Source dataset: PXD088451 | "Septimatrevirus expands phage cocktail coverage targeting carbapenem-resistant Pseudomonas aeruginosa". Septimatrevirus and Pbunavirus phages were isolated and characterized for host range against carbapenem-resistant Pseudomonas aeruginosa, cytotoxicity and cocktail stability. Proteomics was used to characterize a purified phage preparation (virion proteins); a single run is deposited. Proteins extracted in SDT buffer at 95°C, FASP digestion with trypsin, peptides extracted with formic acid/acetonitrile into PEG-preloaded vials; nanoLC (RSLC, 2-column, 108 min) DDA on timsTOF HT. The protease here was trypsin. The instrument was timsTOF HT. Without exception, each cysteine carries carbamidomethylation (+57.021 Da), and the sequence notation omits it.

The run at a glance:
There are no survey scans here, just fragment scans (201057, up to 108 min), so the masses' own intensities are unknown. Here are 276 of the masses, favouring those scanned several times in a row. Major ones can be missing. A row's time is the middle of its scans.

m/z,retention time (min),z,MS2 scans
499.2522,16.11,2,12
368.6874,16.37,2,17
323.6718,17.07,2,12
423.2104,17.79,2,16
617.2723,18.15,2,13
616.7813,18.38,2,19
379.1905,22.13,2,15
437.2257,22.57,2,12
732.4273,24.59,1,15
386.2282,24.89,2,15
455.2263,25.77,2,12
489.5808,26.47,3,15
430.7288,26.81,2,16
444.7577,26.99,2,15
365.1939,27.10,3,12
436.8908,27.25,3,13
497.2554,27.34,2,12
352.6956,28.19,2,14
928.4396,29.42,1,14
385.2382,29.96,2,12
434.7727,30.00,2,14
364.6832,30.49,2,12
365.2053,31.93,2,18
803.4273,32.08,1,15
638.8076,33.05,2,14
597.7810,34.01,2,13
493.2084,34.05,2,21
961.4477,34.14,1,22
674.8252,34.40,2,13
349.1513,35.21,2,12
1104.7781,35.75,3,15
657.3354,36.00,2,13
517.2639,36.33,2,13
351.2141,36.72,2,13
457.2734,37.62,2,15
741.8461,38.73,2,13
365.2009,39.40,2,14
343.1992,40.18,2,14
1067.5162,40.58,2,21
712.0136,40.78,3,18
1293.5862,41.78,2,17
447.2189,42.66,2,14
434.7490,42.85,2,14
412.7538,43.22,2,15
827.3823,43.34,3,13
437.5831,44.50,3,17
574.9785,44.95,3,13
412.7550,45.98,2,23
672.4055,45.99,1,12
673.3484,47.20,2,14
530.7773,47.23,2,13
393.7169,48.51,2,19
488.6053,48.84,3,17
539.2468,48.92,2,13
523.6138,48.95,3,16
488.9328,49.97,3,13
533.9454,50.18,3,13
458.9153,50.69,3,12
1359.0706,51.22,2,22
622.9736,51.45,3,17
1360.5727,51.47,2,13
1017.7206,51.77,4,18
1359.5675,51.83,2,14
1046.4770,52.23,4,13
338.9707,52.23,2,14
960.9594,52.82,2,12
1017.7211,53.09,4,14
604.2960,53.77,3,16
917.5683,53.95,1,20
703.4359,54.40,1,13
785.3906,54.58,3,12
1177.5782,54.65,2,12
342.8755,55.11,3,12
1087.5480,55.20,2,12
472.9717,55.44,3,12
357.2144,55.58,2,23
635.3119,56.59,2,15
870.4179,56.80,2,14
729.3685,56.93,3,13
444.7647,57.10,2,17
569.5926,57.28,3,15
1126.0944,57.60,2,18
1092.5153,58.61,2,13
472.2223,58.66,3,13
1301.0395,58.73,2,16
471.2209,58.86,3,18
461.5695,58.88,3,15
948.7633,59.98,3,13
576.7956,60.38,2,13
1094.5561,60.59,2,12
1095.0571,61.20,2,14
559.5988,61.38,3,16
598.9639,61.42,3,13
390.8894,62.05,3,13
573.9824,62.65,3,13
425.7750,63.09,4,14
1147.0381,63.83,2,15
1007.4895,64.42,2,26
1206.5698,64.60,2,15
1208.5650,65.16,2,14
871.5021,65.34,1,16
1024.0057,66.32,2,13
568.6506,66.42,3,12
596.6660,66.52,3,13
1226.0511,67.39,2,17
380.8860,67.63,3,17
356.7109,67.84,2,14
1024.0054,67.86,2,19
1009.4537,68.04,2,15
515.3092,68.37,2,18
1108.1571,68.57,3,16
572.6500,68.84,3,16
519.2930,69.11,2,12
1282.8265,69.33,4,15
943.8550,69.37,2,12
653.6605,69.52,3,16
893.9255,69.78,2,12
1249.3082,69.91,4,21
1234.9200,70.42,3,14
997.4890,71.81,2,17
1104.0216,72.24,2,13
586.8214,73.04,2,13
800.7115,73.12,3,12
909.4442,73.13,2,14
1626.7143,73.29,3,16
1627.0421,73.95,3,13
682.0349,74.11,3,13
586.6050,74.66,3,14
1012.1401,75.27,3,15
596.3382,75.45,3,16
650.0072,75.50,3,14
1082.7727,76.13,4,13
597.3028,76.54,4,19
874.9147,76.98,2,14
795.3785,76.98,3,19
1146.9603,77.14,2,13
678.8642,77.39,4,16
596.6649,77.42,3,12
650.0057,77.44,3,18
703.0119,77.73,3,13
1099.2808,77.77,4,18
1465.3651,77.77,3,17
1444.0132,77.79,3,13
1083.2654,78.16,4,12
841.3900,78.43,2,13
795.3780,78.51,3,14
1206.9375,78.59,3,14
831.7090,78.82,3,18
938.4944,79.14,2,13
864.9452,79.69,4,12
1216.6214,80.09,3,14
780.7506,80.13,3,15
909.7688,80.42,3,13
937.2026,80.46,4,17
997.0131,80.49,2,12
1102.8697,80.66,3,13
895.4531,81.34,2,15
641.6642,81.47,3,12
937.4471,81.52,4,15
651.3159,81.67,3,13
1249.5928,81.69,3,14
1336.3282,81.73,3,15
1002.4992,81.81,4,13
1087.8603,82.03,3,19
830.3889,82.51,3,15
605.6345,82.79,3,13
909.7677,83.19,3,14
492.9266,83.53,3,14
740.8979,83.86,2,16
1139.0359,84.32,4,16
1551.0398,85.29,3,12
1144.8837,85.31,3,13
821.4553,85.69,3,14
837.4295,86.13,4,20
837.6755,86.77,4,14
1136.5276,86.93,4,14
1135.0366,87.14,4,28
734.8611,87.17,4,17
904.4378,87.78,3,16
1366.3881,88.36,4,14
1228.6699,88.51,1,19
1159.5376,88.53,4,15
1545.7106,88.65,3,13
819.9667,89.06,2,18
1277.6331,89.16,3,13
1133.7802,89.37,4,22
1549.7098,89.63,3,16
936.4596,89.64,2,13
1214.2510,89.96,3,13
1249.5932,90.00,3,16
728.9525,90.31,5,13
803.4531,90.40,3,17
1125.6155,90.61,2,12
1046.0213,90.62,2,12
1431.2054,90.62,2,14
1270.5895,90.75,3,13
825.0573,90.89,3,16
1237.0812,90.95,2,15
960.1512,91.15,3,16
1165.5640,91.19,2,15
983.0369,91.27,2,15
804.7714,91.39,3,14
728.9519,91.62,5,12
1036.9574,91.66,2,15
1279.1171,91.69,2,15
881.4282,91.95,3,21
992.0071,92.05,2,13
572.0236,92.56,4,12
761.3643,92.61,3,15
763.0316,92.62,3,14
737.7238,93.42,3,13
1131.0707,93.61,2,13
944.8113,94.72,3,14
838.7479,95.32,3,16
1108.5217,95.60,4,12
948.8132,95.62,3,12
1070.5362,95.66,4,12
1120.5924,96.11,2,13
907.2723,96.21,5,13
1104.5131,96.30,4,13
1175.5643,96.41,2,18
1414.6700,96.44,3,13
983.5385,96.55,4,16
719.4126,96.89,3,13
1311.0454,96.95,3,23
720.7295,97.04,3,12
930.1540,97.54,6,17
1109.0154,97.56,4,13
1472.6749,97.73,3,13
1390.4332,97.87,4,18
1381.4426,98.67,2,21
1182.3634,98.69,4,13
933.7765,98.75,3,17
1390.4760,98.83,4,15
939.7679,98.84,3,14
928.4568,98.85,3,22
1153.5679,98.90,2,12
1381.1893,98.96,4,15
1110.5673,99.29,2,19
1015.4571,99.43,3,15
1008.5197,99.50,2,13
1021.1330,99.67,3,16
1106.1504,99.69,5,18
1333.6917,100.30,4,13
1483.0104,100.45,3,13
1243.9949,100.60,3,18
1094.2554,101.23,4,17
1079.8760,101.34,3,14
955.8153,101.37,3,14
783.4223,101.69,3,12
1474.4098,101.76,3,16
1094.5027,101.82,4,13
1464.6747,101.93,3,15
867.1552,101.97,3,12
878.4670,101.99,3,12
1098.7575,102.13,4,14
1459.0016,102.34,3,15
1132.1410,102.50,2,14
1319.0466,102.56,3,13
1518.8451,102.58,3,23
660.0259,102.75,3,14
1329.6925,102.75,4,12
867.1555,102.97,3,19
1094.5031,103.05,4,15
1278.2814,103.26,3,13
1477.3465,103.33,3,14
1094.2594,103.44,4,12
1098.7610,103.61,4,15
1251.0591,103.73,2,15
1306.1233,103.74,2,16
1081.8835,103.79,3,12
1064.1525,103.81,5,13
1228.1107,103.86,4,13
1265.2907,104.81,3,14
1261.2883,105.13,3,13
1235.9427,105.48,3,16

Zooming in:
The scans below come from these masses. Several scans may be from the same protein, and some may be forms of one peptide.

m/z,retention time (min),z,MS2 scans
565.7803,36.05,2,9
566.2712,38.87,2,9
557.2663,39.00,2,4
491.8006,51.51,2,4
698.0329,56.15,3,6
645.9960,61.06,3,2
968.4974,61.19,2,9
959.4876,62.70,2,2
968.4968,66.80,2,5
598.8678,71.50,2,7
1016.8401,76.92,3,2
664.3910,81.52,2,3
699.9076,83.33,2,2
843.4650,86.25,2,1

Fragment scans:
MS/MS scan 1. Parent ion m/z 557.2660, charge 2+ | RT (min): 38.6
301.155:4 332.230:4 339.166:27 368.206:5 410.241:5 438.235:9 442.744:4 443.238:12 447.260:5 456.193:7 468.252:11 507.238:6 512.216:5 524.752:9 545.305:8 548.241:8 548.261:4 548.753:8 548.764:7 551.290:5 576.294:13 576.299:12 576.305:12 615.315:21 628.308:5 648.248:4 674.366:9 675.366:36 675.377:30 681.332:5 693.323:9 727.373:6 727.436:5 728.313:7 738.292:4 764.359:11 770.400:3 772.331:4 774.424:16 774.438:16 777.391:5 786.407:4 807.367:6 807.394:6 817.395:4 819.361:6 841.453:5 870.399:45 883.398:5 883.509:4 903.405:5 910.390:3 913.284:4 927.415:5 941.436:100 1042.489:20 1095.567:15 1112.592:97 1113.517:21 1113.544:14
Peptide call: ATAN[-17.0265]GTFTYGK
Estimated confidence: 70%
Ion assignments: y(4) = 468.252, parent-H2O^2+ = 548.261, parent-NH3^2+ = 548.753, y(5) = 615.315, y(8) = 870.399, b(9) = 910.390, y(9) = 941.436, y(10) = 1042.489, parent = 1113.517

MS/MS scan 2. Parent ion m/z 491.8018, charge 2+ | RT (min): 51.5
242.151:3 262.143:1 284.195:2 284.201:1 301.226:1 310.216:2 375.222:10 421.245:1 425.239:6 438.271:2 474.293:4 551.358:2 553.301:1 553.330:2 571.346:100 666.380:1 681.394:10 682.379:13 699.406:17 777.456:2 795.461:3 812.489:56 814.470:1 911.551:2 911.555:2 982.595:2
Peptide call: AVLQPVLDK
Estimated confidence: 99%
Ion assignments: LQ internal = 242.151, y(2) = 262.143, b(3) = 284.195, PVL internal = 310.216, y(3) = 375.222, PVLD internal = 425.239, VLQP internal = 438.271, y(4) = 474.293, y(5)-H2O = 553.330, y(5) = 571.346, y(6)-H2O = 681.394, y(6)-NH3 = 682.379, y(6) = 699.406, y(7)-NH3 = 795.461, y(7) = 812.489, y(8) = 911.555, parent = 982.595

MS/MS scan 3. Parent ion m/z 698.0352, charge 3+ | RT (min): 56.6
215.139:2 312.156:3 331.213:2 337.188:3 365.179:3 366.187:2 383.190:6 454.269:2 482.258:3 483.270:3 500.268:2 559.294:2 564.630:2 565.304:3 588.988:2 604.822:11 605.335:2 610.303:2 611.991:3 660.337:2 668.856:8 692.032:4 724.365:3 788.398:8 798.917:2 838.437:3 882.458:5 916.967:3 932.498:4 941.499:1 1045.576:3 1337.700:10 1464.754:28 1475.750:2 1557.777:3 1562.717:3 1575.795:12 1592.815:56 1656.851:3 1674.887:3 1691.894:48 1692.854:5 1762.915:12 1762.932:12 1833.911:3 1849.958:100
Peptide call: EISAVQQQYITQVTGDRR
Estimated confidence: 99%
Ion assignments: a(2) = 215.139, b(3)-H2O = 312.156, b(4)-H2O = 383.190, b(5)-H2O = 482.258, b(5) = 500.268, y(10)^2+ = 604.822, y(11)-NH3^2+ = 660.337, y(11)^2+ = 668.856, parent-H2O^3+ = 692.032, y(12)-NH3^2+ = 724.365, y(13)-NH3^2+ = 788.398, y(16)-NH3^2+ = 916.967, y(8) = 932.498, y(9) = 1045.576, y(12) = 1464.754, y(13)-NH3 = 1575.795, y(13) = 1592.815, y(14)-NH3 = 1674.887, y(14) = 1691.894, y(15) = 1762.915, y(16) = 1849.958

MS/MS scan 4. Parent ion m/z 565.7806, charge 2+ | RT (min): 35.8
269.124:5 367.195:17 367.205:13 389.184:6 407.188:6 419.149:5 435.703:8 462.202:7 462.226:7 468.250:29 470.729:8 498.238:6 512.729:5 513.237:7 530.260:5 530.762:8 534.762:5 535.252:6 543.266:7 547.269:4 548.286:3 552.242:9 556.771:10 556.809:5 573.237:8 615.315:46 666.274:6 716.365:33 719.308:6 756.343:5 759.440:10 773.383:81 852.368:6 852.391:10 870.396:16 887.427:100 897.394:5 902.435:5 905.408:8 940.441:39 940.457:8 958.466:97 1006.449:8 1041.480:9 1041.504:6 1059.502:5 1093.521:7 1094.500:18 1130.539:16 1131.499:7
Peptide call: ATANGTFTYGK
Estimated confidence: 99%
Ion assignments: y(3) = 367.195, y(8)-NH3^2+ = 435.703, y(4) = 468.250, y(9)-H2O^2+ = 470.729, b(6)-H2O = 498.238, TFTY internal = 513.237, y(10)^2+ = 530.260, parent-H2O^2+ = 556.771, y(5) = 615.315, y(6) = 716.365, y(7) = 773.383, y(8)-NH3 = 870.396, y(8) = 887.427, y(9)-H2O = 940.457, y(9) = 958.466, y(10)-H2O = 1041.504, y(10) = 1059.502

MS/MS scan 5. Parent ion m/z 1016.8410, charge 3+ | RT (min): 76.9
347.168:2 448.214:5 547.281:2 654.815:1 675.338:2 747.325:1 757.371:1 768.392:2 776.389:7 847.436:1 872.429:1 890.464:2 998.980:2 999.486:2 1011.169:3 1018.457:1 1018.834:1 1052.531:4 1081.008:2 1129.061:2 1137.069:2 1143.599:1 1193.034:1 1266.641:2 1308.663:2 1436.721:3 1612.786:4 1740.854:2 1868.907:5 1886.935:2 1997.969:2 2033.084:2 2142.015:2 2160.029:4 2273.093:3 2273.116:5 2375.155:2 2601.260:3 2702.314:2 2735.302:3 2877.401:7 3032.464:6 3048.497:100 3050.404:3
Peptide call: ATAN[+0.9840]GTFTYGKEISAVQQQYITQVTGDR
Estimated confidence: 80%
Ion assignments: y(3) = 347.168, y(4) = 448.214, y(5) = 547.281, y(6) = 675.338, b(8)-H2O = 747.325, b(15)^2+ = 757.371, y(13)^2+ = 768.392, y(7) = 776.389, y(15)^2+ = 847.436, b(19)^2+ = 998.980, b(19)^2+ iso1 = 999.486, parent-NH3^3+ = 1011.169, y(9) = 1052.531, b(21)^2+ = 1137.069, y(22)^2+ = 1266.641, y(11) = 1308.663, y(12) = 1436.721, b(16) = 1612.786, b(17) = 1740.854, b(18) = 1868.907, b(20)-H2O = 2142.015, b(20) = 2160.029, b(21) = 2273.116, b(24) = 2601.260, b(25) = 2702.314, parent = 3048.497

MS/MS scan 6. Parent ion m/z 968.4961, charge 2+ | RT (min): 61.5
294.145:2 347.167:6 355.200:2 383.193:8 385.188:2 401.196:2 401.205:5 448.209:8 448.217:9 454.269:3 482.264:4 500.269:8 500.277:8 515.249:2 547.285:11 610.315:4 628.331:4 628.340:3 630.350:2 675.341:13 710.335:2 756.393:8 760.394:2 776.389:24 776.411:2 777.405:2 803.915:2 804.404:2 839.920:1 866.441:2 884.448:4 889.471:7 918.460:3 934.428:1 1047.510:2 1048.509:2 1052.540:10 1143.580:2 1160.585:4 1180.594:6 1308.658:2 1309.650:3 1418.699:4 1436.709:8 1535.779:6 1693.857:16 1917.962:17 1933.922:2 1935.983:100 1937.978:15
Relative to scan 3, the neutral mass is about 156.11 Da lighter. The peaks in common include scan 3's b(5). Shifted by that mass: scan 3's y(8) to 776.389 (y(7) here), y(9) to 889.471 (y(8) here), y(12) to 1308.658 (y(11) here), y(13) to 1436.709 (y(12) here), y(14) to 1535.779 (y(13) here).
Peptide call: EISAVQQQYITQVTGDR
Estimated confidence: 99%
Ion assignments: y(3) = 347.167, b(4)-H2O = 383.193, b(4) = 401.205, y(4) = 448.217, b(5)-H2O = 482.264, b(5) = 500.269, y(5) = 547.285, b(6)-H2O = 610.315, b(6) = 628.331, y(6) = 675.341, b(7) = 756.393, y(7) = 776.389, y(14)^2+ = 803.915, b(8)-H2O = 866.441, b(8) = 884.448, y(8) = 889.471, b(9) = 1047.510, b(9) iso1 = 1048.509, y(9) = 1052.540, b(10)-NH3 = 1143.580, b(10) = 1160.585, y(10) = 1180.594, y(11) = 1308.658, y(12)-H2O = 1418.699, y(12) = 1436.709, y(13) = 1535.779, y(15) = 1693.857, parent = 1935.983

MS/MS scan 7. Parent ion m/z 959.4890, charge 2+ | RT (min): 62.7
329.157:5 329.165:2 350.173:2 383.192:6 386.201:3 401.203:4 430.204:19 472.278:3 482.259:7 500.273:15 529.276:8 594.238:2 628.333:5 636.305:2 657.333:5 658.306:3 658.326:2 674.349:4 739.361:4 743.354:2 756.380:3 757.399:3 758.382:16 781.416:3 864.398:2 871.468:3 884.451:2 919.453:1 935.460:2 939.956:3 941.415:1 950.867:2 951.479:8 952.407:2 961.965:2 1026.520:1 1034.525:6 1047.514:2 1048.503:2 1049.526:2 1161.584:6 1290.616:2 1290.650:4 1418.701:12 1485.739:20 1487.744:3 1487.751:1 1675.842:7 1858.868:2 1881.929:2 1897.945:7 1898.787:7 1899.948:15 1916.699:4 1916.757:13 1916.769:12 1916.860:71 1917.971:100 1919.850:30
Compared with scan 6, the neutral mass is about 18.01 Da lighter. Recurring here: scan 6's b(4), b(5), b(6), b(7), b(8) and b(9). Shifted by that mass: that scan's y(3) to 329.157, y(4) to 430.204, y(5) to 529.276, y(6) to 657.333, y(7) to 758.382.
Peptide call: EISAVQQQYITQVTGD[-18.0106]R
Estimated confidence: 80%
Other possibilities: EISAVQQQYITQVT[-18.0106]GDR (5%)
Same sequence; the site is what is uncertain.
Ion assignments (best match): y(3) = 329.157, b(4)-H2O = 383.192, SAVQ internal = 386.201, b(4) = 401.203, y(4) = 430.204, a(5) = 472.278, b(5)-H2O = 482.259, b(5) = 500.273, y(5) = 529.276, b(6) = 628.333, y(6) = 657.333, b(7)-NH3 = 739.361, b(7) = 756.380, y(7) = 758.382, y(8) = 871.468, b(8) = 884.451, y(9) = 1034.525, b(9) = 1047.514, y(11) = 1290.650, y(12) = 1418.701, y(15) = 1675.842, parent = 1917.971

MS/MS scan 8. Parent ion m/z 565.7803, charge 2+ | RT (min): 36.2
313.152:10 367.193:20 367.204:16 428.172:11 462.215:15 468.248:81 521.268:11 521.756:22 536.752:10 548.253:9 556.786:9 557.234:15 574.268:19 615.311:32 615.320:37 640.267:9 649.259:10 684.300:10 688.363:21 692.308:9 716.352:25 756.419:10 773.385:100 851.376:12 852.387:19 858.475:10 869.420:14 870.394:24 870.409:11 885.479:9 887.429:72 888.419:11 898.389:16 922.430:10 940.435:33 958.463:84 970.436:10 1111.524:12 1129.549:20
Same precursor as scan 4 and at about the same time. Recurring here: scan 4's y(3), y(4), y(5), y(6), y(7), y(8) and y(9).
Peptide call: ATANGTFTYGK
Estimated confidence: 99%
Ion assignments: y(3) = 367.193, y(4) = 468.248, y(5) = 615.311, y(6) = 716.352, y(7) = 773.385, y(8)-H2O = 869.420, y(8)-NH3 = 870.394, y(8) = 887.429, y(9)-H2O = 940.435, y(9) = 958.463

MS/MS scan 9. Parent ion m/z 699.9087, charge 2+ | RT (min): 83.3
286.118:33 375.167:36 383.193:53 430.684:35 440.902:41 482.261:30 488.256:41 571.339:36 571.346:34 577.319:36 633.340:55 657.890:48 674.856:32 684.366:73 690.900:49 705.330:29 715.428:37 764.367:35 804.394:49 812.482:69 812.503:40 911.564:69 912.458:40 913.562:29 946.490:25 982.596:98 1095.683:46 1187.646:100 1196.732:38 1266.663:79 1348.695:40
Peptide call: AMTLAVLQPVLDK
Estimated confidence: 99%
Ion assignments: b(5) = 488.256, y(5) = 571.346, parent-H2O^2+ = 690.900, y(8) = 911.564, y(9) = 982.596, y(10) = 1095.683, y(11) = 1196.732

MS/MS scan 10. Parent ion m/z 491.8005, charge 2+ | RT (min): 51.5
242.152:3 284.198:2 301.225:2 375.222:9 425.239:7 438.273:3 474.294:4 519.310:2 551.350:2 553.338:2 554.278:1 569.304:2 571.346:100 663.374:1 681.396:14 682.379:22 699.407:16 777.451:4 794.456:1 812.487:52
The same precursor as scan 2 and at about the same time. The peaks in common include that scan's b(3), y(3), y(4), y(5), y(6) and y(7).
Peptide call: AVLQPVLDK
Estimated confidence: 99%
Ion assignments: LQ internal = 242.152, b(3) = 284.198, y(3) = 375.222, PVLD internal = 425.239, VLQP internal = 438.273, y(4) = 474.294, y(5)-H2O = 553.338, y(5) = 571.346, y(6)-H2O = 681.396, y(6)-NH3 = 682.379, y(6) = 699.407, y(7) = 812.487

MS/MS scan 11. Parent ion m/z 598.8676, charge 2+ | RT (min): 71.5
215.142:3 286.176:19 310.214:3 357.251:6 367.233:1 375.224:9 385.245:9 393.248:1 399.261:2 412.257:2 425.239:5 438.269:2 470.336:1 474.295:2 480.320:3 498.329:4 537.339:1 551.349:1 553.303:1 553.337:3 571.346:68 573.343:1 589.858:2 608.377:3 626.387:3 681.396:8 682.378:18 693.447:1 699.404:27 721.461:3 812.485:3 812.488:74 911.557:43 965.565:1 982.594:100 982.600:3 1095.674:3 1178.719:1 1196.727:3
Against scan 9, this peptide measures about 202.08 Da lighter. The peaks in common include that scan's y(5), y(8), y(9) and y(10). Shifted by that mass: scan 9's b(5) to 286.176 (b(3) here).
Peptide call: TLAVLQPVLDK
Estimated confidence: 99%
Ion assignments: b(2) = 215.142, b(3) = 286.176, PVL internal = 310.214, a(4) = 357.251, b(4)-H2O = 367.233, y(3) = 375.224, b(4) = 385.245, AVLQ internal = 412.257, PVLD internal = 425.239, VLQP internal = 438.269, a(5) = 470.336, y(4) = 474.295, b(5)-H2O = 480.320, b(5) = 498.329, y(5)-H2O = 553.337, y(5) = 571.346, parent-H2O^2+ = 589.858, b(6)-H2O = 608.377, b(6) = 626.387, y(6)-H2O = 681.396, y(6)-NH3 = 682.378, y(6) = 699.404, y(7) = 812.488, y(8) = 911.557, y(9)-NH3 = 965.565, y(9) = 982.594, y(10) = 1095.674, parent = 1196.727

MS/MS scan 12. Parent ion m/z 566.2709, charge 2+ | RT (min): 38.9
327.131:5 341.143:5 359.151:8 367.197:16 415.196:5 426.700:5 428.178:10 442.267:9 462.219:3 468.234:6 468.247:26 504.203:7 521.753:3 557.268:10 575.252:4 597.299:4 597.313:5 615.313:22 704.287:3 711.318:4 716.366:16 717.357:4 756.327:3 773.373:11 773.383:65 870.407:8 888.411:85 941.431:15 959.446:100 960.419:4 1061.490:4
Compared with scan 4, this peptide measures about 0.98 Da heavier. Shared peaks include that scan's y(3), y(4), y(5), y(6) and y(7). Moved by the same mass: that scan's y(8) to 888.411, y(9) to 959.446.
Peptide call: ATAN[+0.9840]GTFTYGK
Estimated confidence: 99%
Ion assignments: b(4)-H2O = 341.143, y(3) = 367.197, y(4) = 468.247, parent-H2O^2+ = 557.268, y(5)-H2O = 597.299, y(5) = 615.313, y(6) = 716.366, y(7) = 773.383, y(8) = 888.411, y(9)-H2O = 941.431, y(9) = 959.446

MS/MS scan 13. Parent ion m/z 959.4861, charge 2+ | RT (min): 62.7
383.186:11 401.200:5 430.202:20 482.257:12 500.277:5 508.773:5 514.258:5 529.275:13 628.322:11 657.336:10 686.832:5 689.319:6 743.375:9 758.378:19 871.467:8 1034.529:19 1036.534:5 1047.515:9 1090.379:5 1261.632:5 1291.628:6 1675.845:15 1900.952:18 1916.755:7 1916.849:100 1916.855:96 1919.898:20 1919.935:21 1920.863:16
Peptide call: EISAVQQQYITQVT[-18.0106]GDR
Estimated confidence: 45%
Other possibilities: EISAVQQQYITQVTGD[-18.0106]R (40%)
Same sequence; the site is what is uncertain.
Ion assignments (best match): b(4)-H2O = 383.186, b(4) = 401.200, y(4) = 430.202, b(5)-H2O = 482.257, b(5) = 500.277, y(5) = 529.275, b(6) = 628.322, y(6) = 657.336, y(7) = 758.378, y(8) = 871.467, y(9) = 1034.529, b(9) = 1047.515, b(11) = 1261.632, y(15) = 1675.845

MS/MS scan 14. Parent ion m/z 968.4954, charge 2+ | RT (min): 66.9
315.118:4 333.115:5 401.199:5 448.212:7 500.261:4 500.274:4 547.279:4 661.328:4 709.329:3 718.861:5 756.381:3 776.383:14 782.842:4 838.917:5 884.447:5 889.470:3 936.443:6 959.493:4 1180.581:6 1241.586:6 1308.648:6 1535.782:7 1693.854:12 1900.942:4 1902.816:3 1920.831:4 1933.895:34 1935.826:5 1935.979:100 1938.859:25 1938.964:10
The same precursor as scan 6, but 5 min later. The peaks in common include scan 6's y(4), y(5), y(7), y(8), y(10), y(11), y(13) and y(15).
Peptide call: EISAVQQQYITQVTGDR
Estimated confidence: 99%
Ion assignments: b(4) = 401.199, y(4) = 448.212, b(5) = 500.274, y(5) = 547.279, y(12)^2+ = 718.861, b(7) = 756.381, y(7) = 776.383, y(15)-NH3^2+ = 838.917, b(8) = 884.447, y(8) = 889.470, parent-H2O^2+ = 959.493, y(10) = 1180.581, y(11) = 1308.648, y(13) = 1535.782, y(15) = 1693.854, parent = 1935.979

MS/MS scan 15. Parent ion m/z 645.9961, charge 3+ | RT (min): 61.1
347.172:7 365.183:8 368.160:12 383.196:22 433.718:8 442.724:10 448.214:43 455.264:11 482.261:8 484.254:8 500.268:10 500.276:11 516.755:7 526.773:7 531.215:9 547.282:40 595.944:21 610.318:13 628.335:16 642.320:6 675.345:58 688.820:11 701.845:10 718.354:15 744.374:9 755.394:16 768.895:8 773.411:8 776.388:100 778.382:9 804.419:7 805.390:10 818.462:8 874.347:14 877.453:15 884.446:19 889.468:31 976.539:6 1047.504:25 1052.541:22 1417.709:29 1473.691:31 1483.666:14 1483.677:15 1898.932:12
Same neutral mass as scan 14, at another charge, but 6 min earlier. Shared peaks include that scan's b(5), b(8), y(4), y(5), y(7) and y(8).
Peptide call: EISAVQQQYITQVTGDR
Estimated confidence: 99%
Ion assignments: y(3) = 347.172, b(4)-H2O = 383.196, y(4) = 448.214, b(5)-H2O = 482.261, VQQQ internal = 484.254, b(5) = 500.268, y(9)^2+ = 526.773, y(5) = 547.282, b(6)-H2O = 610.318, b(6) = 628.335, y(6) = 675.345, y(7) = 776.388, b(8) = 884.446, y(8) = 889.468, b(9) = 1047.504, y(9) = 1052.541

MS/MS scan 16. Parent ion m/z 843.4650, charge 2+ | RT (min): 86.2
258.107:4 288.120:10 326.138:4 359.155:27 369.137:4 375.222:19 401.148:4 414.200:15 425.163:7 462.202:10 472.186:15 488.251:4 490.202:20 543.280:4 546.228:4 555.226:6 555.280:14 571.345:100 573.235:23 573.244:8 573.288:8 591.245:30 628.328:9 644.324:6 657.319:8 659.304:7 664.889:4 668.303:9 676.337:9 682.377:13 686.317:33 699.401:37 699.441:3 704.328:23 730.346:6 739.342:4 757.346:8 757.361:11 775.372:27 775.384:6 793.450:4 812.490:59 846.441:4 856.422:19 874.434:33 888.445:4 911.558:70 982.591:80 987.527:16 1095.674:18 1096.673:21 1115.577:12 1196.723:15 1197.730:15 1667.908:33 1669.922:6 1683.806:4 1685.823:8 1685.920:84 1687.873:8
Compared with scan 9, the neutral mass is about 287.11 Da heavier. Shared peaks include scan 9's y(5), y(8), y(9), y(10) and y(11). Shifted by that mass: that scan's b(5) to 775.372 (b(8) here).
Peptide call: TGEAMTLAVLQPVLDK
Estimated confidence: 99%
Ion assignments: GEA internal = 258.107, b(3) = 288.120, b(4) = 359.155, y(3) = 375.222, a(5) = 462.202, b(5)-H2O = 472.186, b(5) = 490.202, y(5) = 571.345, b(6)-H2O = 573.235, b(6) = 591.245, a(7) = 676.337, y(6)-NH3 = 682.377, b(7)-H2O = 686.317, y(6) = 699.401, b(7) = 704.328, b(8)-H2O = 757.361, b(8) = 775.372, y(7) = 812.490, a(9) = 846.441, b(9)-H2O = 856.422, b(9) = 874.434, y(8) = 911.558, y(9) = 982.591, b(10) = 987.527, y(10) = 1095.674, y(10) iso1 = 1096.673, b(11) = 1115.577, y(11) = 1196.723, y(11) iso1 = 1197.730, parent = 1685.920

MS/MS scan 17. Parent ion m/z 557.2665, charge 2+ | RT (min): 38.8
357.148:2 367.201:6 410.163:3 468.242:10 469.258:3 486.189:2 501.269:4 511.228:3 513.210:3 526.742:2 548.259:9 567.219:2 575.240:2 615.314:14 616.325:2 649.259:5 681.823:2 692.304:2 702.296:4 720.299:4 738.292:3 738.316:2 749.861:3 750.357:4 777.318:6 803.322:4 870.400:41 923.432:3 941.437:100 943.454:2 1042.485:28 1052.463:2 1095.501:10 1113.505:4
Relative to scan 8, the neutral mass is about 17.03 Da lighter. Recurring here: scan 8's y(3), y(4) and y(5). Moved by the same mass: that scan's y(8) to 870.400, y(9) to 941.437.
Peptide call: ATAN[-17.0265]GTFTYGK
Estimated confidence: 70%
Ion assignments: y(3) = 367.201, y(4) = 468.242, parent-H2O^2+ = 548.259, y(5) = 615.314, y(8) = 870.400, y(9)-H2O = 923.432, y(9) = 941.437, y(10) = 1042.485

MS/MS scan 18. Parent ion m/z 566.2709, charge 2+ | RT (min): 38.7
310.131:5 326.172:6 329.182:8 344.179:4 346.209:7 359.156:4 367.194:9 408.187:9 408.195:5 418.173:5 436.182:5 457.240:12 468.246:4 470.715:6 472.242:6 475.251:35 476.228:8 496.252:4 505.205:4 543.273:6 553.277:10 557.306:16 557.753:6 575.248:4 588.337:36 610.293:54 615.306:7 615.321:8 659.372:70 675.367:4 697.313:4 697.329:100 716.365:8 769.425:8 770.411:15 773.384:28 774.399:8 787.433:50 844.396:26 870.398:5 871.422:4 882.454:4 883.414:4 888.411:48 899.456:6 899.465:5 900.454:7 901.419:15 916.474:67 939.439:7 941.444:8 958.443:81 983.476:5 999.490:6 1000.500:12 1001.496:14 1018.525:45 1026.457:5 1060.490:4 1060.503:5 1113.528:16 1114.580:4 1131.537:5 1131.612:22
The same precursor as scan 12 and at about the same time. The peaks in common include that scan's y(3), y(4), y(5), y(6), y(7) and y(8).
Peptide call: ATAN[+0.9840]GTFTYGK
Estimated confidence: 90%
Ion assignments: b(4) = 359.156, y(3) = 367.194, y(4) = 468.246, parent-NH3^2+ = 557.753, y(5) = 615.321, y(6) = 716.365, y(7) = 773.384, y(8)-H2O = 870.398, y(8) = 888.411, y(9)-H2O = 941.444, y(10) = 1060.490, parent = 1131.537

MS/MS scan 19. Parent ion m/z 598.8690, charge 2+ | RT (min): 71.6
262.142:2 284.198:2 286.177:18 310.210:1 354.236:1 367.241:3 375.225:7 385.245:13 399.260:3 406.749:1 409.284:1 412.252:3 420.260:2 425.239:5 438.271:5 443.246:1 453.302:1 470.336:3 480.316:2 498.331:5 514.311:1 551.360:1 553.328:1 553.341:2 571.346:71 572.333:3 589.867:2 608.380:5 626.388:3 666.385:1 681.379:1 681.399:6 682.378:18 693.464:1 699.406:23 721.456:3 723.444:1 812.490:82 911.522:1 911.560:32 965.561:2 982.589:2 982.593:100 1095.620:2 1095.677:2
The same precursor as scan 11 and at about the same time. The peaks in common include that scan's b(6), y(3), y(5), y(6), y(7), y(8), y(9) and y(10).
Peptide call: TLAVLQPVLDK
Estimated confidence: 99%
Ion assignments: y(2) = 262.142, LAV internal = 284.198, b(3) = 286.177, y(3) = 375.225, b(4) = 385.245, y(7)^2+ = 406.749, PVLD internal = 425.239, VLQP internal = 438.271, a(5) = 470.336, b(5)-H2O = 480.316, b(5) = 498.331, y(5)-H2O = 553.341, y(5) = 571.346, parent-H2O^2+ = 589.867, b(6)-H2O = 608.380, b(6) = 626.388, y(6)-H2O = 681.399, y(6)-NH3 = 682.378, y(6) = 699.406, b(7) = 723.444, y(7) = 812.490, y(8) = 911.560, y(9)-NH3 = 965.561, y(9) = 982.593, y(10) = 1095.677

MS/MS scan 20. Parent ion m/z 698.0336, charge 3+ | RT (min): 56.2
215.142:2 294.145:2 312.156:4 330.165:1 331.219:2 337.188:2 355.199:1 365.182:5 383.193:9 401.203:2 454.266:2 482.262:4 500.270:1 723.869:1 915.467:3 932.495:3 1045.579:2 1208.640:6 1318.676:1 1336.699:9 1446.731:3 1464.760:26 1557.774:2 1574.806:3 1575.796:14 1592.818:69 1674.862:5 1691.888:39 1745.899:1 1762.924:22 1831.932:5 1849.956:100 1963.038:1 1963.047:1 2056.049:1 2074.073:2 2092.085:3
The same precursor as scan 3 and at about the same time. Recurring here: scan 3's b(5), y(8), y(9), y(12), y(13), y(14), y(15) and y(16).
Peptide call: EISAVQQQYITQVTGDRR
Estimated confidence: 99%
Ion assignments: a(2) = 215.142, b(3)-H2O = 312.156, b(3) = 330.165, y(2) = 331.219, b(4)-H2O = 383.193, b(4) = 401.203, b(5)-H2O = 482.262, b(5) = 500.270, y(8)-NH3 = 915.467, y(8) = 932.495, y(9) = 1045.579, y(10) = 1208.640, y(11) = 1336.699, y(12) = 1464.760, y(13)-H2O = 1574.806, y(13)-NH3 = 1575.796, y(13) = 1592.818, y(14)-NH3 = 1674.862, y(14) = 1691.888, y(15)-NH3 = 1745.899, y(15) = 1762.924, y(16)-H2O = 1831.932, y(16) = 1849.956, y(17) = 1963.038, parent = 2092.085

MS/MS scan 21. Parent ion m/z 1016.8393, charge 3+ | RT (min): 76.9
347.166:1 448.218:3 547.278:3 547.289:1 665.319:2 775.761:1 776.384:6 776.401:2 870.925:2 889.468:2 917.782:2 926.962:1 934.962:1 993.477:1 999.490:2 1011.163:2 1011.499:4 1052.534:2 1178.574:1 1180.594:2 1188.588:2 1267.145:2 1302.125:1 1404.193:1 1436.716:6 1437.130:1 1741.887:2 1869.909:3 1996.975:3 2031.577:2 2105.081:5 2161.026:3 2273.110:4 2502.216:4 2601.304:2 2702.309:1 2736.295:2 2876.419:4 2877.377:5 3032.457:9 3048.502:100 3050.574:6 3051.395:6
Peptide call: ATAN[+0.9840]GTFTYGKEISAVQQQYITQVTGDR
Estimated confidence: 45%
Ion assignments: y(3) = 347.166, y(4) = 448.218, y(5) = 547.278, y(7) = 776.384, b(17)^2+ = 870.925, y(8) = 889.468, b(18)^2+ = 934.962, parent-NH3^3+ = 1011.163, parent-NH3^3+ iso1 = 1011.499, y(9) = 1052.534, b(22)-H2O^2+ = 1178.574, y(10) = 1180.594, y(12) = 1436.716, b(19) = 1996.975, b(21) = 2273.110, b(23) = 2502.216, b(24) = 2601.304, b(25) = 2702.309, y(26) = 2876.419, parent = 3048.502

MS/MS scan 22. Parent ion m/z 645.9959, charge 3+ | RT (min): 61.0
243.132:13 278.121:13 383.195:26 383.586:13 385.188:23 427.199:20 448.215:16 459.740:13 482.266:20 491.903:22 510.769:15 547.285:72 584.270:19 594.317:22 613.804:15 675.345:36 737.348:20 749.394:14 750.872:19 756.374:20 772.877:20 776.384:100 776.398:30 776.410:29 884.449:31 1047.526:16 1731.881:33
Same precursor as scan 15 and at about the same time. The peaks in common include that scan's b(8), b(9), y(4), y(5), y(6) and y(7).
Peptide call: EISAVQQQYITQVTGDR
Estimated confidence: 99%
Ion assignments: b(2) = 243.132, b(4)-H2O = 383.195, y(4) = 448.215, b(5)-H2O = 482.266, y(5) = 547.285, y(6) = 675.345, b(7) = 756.374, y(7) = 776.384, b(8) = 884.449, b(9) = 1047.526

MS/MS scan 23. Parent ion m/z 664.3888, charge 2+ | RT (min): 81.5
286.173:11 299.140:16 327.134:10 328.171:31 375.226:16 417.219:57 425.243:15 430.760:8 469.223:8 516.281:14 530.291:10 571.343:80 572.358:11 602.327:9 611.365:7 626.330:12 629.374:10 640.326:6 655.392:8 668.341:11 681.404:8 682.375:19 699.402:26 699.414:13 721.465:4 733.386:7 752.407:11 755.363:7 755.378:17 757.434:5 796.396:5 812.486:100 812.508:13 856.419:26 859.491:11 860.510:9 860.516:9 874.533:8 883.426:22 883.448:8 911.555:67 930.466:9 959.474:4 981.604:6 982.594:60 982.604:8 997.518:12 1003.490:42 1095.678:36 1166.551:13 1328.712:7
Relative to scan 9, the neutral mass is about 71.04 Da lighter. The peaks in common include that scan's y(5), y(8), y(9) and y(10). Shifted by that mass: that scan's b(5) to 417.219 (b(4) here).
Peptide call: MTLAVLQPVLDK
Estimated confidence: 99%
Ion assignments: b(3)-H2O = 328.171, y(3) = 375.226, b(4) = 417.219, b(5) = 516.281, y(5) = 571.343, b(6)-H2O = 611.365, b(6) = 629.374, parent-H2O^2+ = 655.392, y(6)-H2O = 681.404, y(6)-NH3 = 682.375, y(6) = 699.402, b(7) = 757.434, y(7) = 812.486, y(8) = 911.555, y(9) = 982.594, y(10) = 1095.678

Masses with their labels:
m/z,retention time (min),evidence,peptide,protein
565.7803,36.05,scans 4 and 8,ATANGTFTYGK,Uncharacterized protein (A0A6M4B9K2)
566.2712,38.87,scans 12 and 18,ATAN[+0.9840]GTFTYGK,Uncharacterized protein (A0A6M4B9K2)
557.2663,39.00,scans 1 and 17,ATAN[-17.0265]GTFTYGK (uncertain),"Uncharacterized protein (A0A6M4B9K2), if the peptide is right"
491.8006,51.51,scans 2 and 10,AVLQPVLDK,Uncharacterized protein (A0A6M4B9K2)
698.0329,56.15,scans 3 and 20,EISAVQQQYITQVTGDRR,Uncharacterized protein (A0A6M4B9K2)
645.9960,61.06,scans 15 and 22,EISAVQQQYITQVTGDR,Uncharacterized protein (A0A6M4B9K2)
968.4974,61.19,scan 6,EISAVQQQYITQVTGDR,Uncharacterized protein (A0A6M4B9K2)
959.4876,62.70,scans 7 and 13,EISAVQQQYITQVTGD[-18.0106]R (site uncertain),Uncharacterized protein (A0A6M4B9K2)
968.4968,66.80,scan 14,EISAVQQQYITQVTGDR,Uncharacterized protein (A0A6M4B9K2)
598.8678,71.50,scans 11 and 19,TLAVLQPVLDK,Uncharacterized protein (A0A6M4B9K2)
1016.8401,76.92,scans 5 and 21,ATAN[+0.9840]GTFTYGKEISAVQQQYITQVTGDR (uncertain),"Uncharacterized protein (A0A6M4B9K2), if the peptide is right"
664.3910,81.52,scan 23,MTLAVLQPVLDK,Uncharacterized protein (A0A6M4B9K2)
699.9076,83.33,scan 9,AMTLAVLQPVLDK,Uncharacterized protein (A0A6M4B9K2)
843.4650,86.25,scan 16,TGEAMTLAVLQPVLDK,Uncharacterized protein (A0A6M4B9K2)

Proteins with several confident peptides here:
- Scans 2, 3, 4, 6, 7, 8, 9, 10, 11, 12, 13, 14, 15, 16, 18, 19, 20, 22 and 23: 8 peptides of Uncharacterized protein (A0A6M4B9K2, Pseudomonas phage Epa15). These scans cover residues 378-422 of its 475 residues. Scans 1, 5, 17 and 21 may belong here too.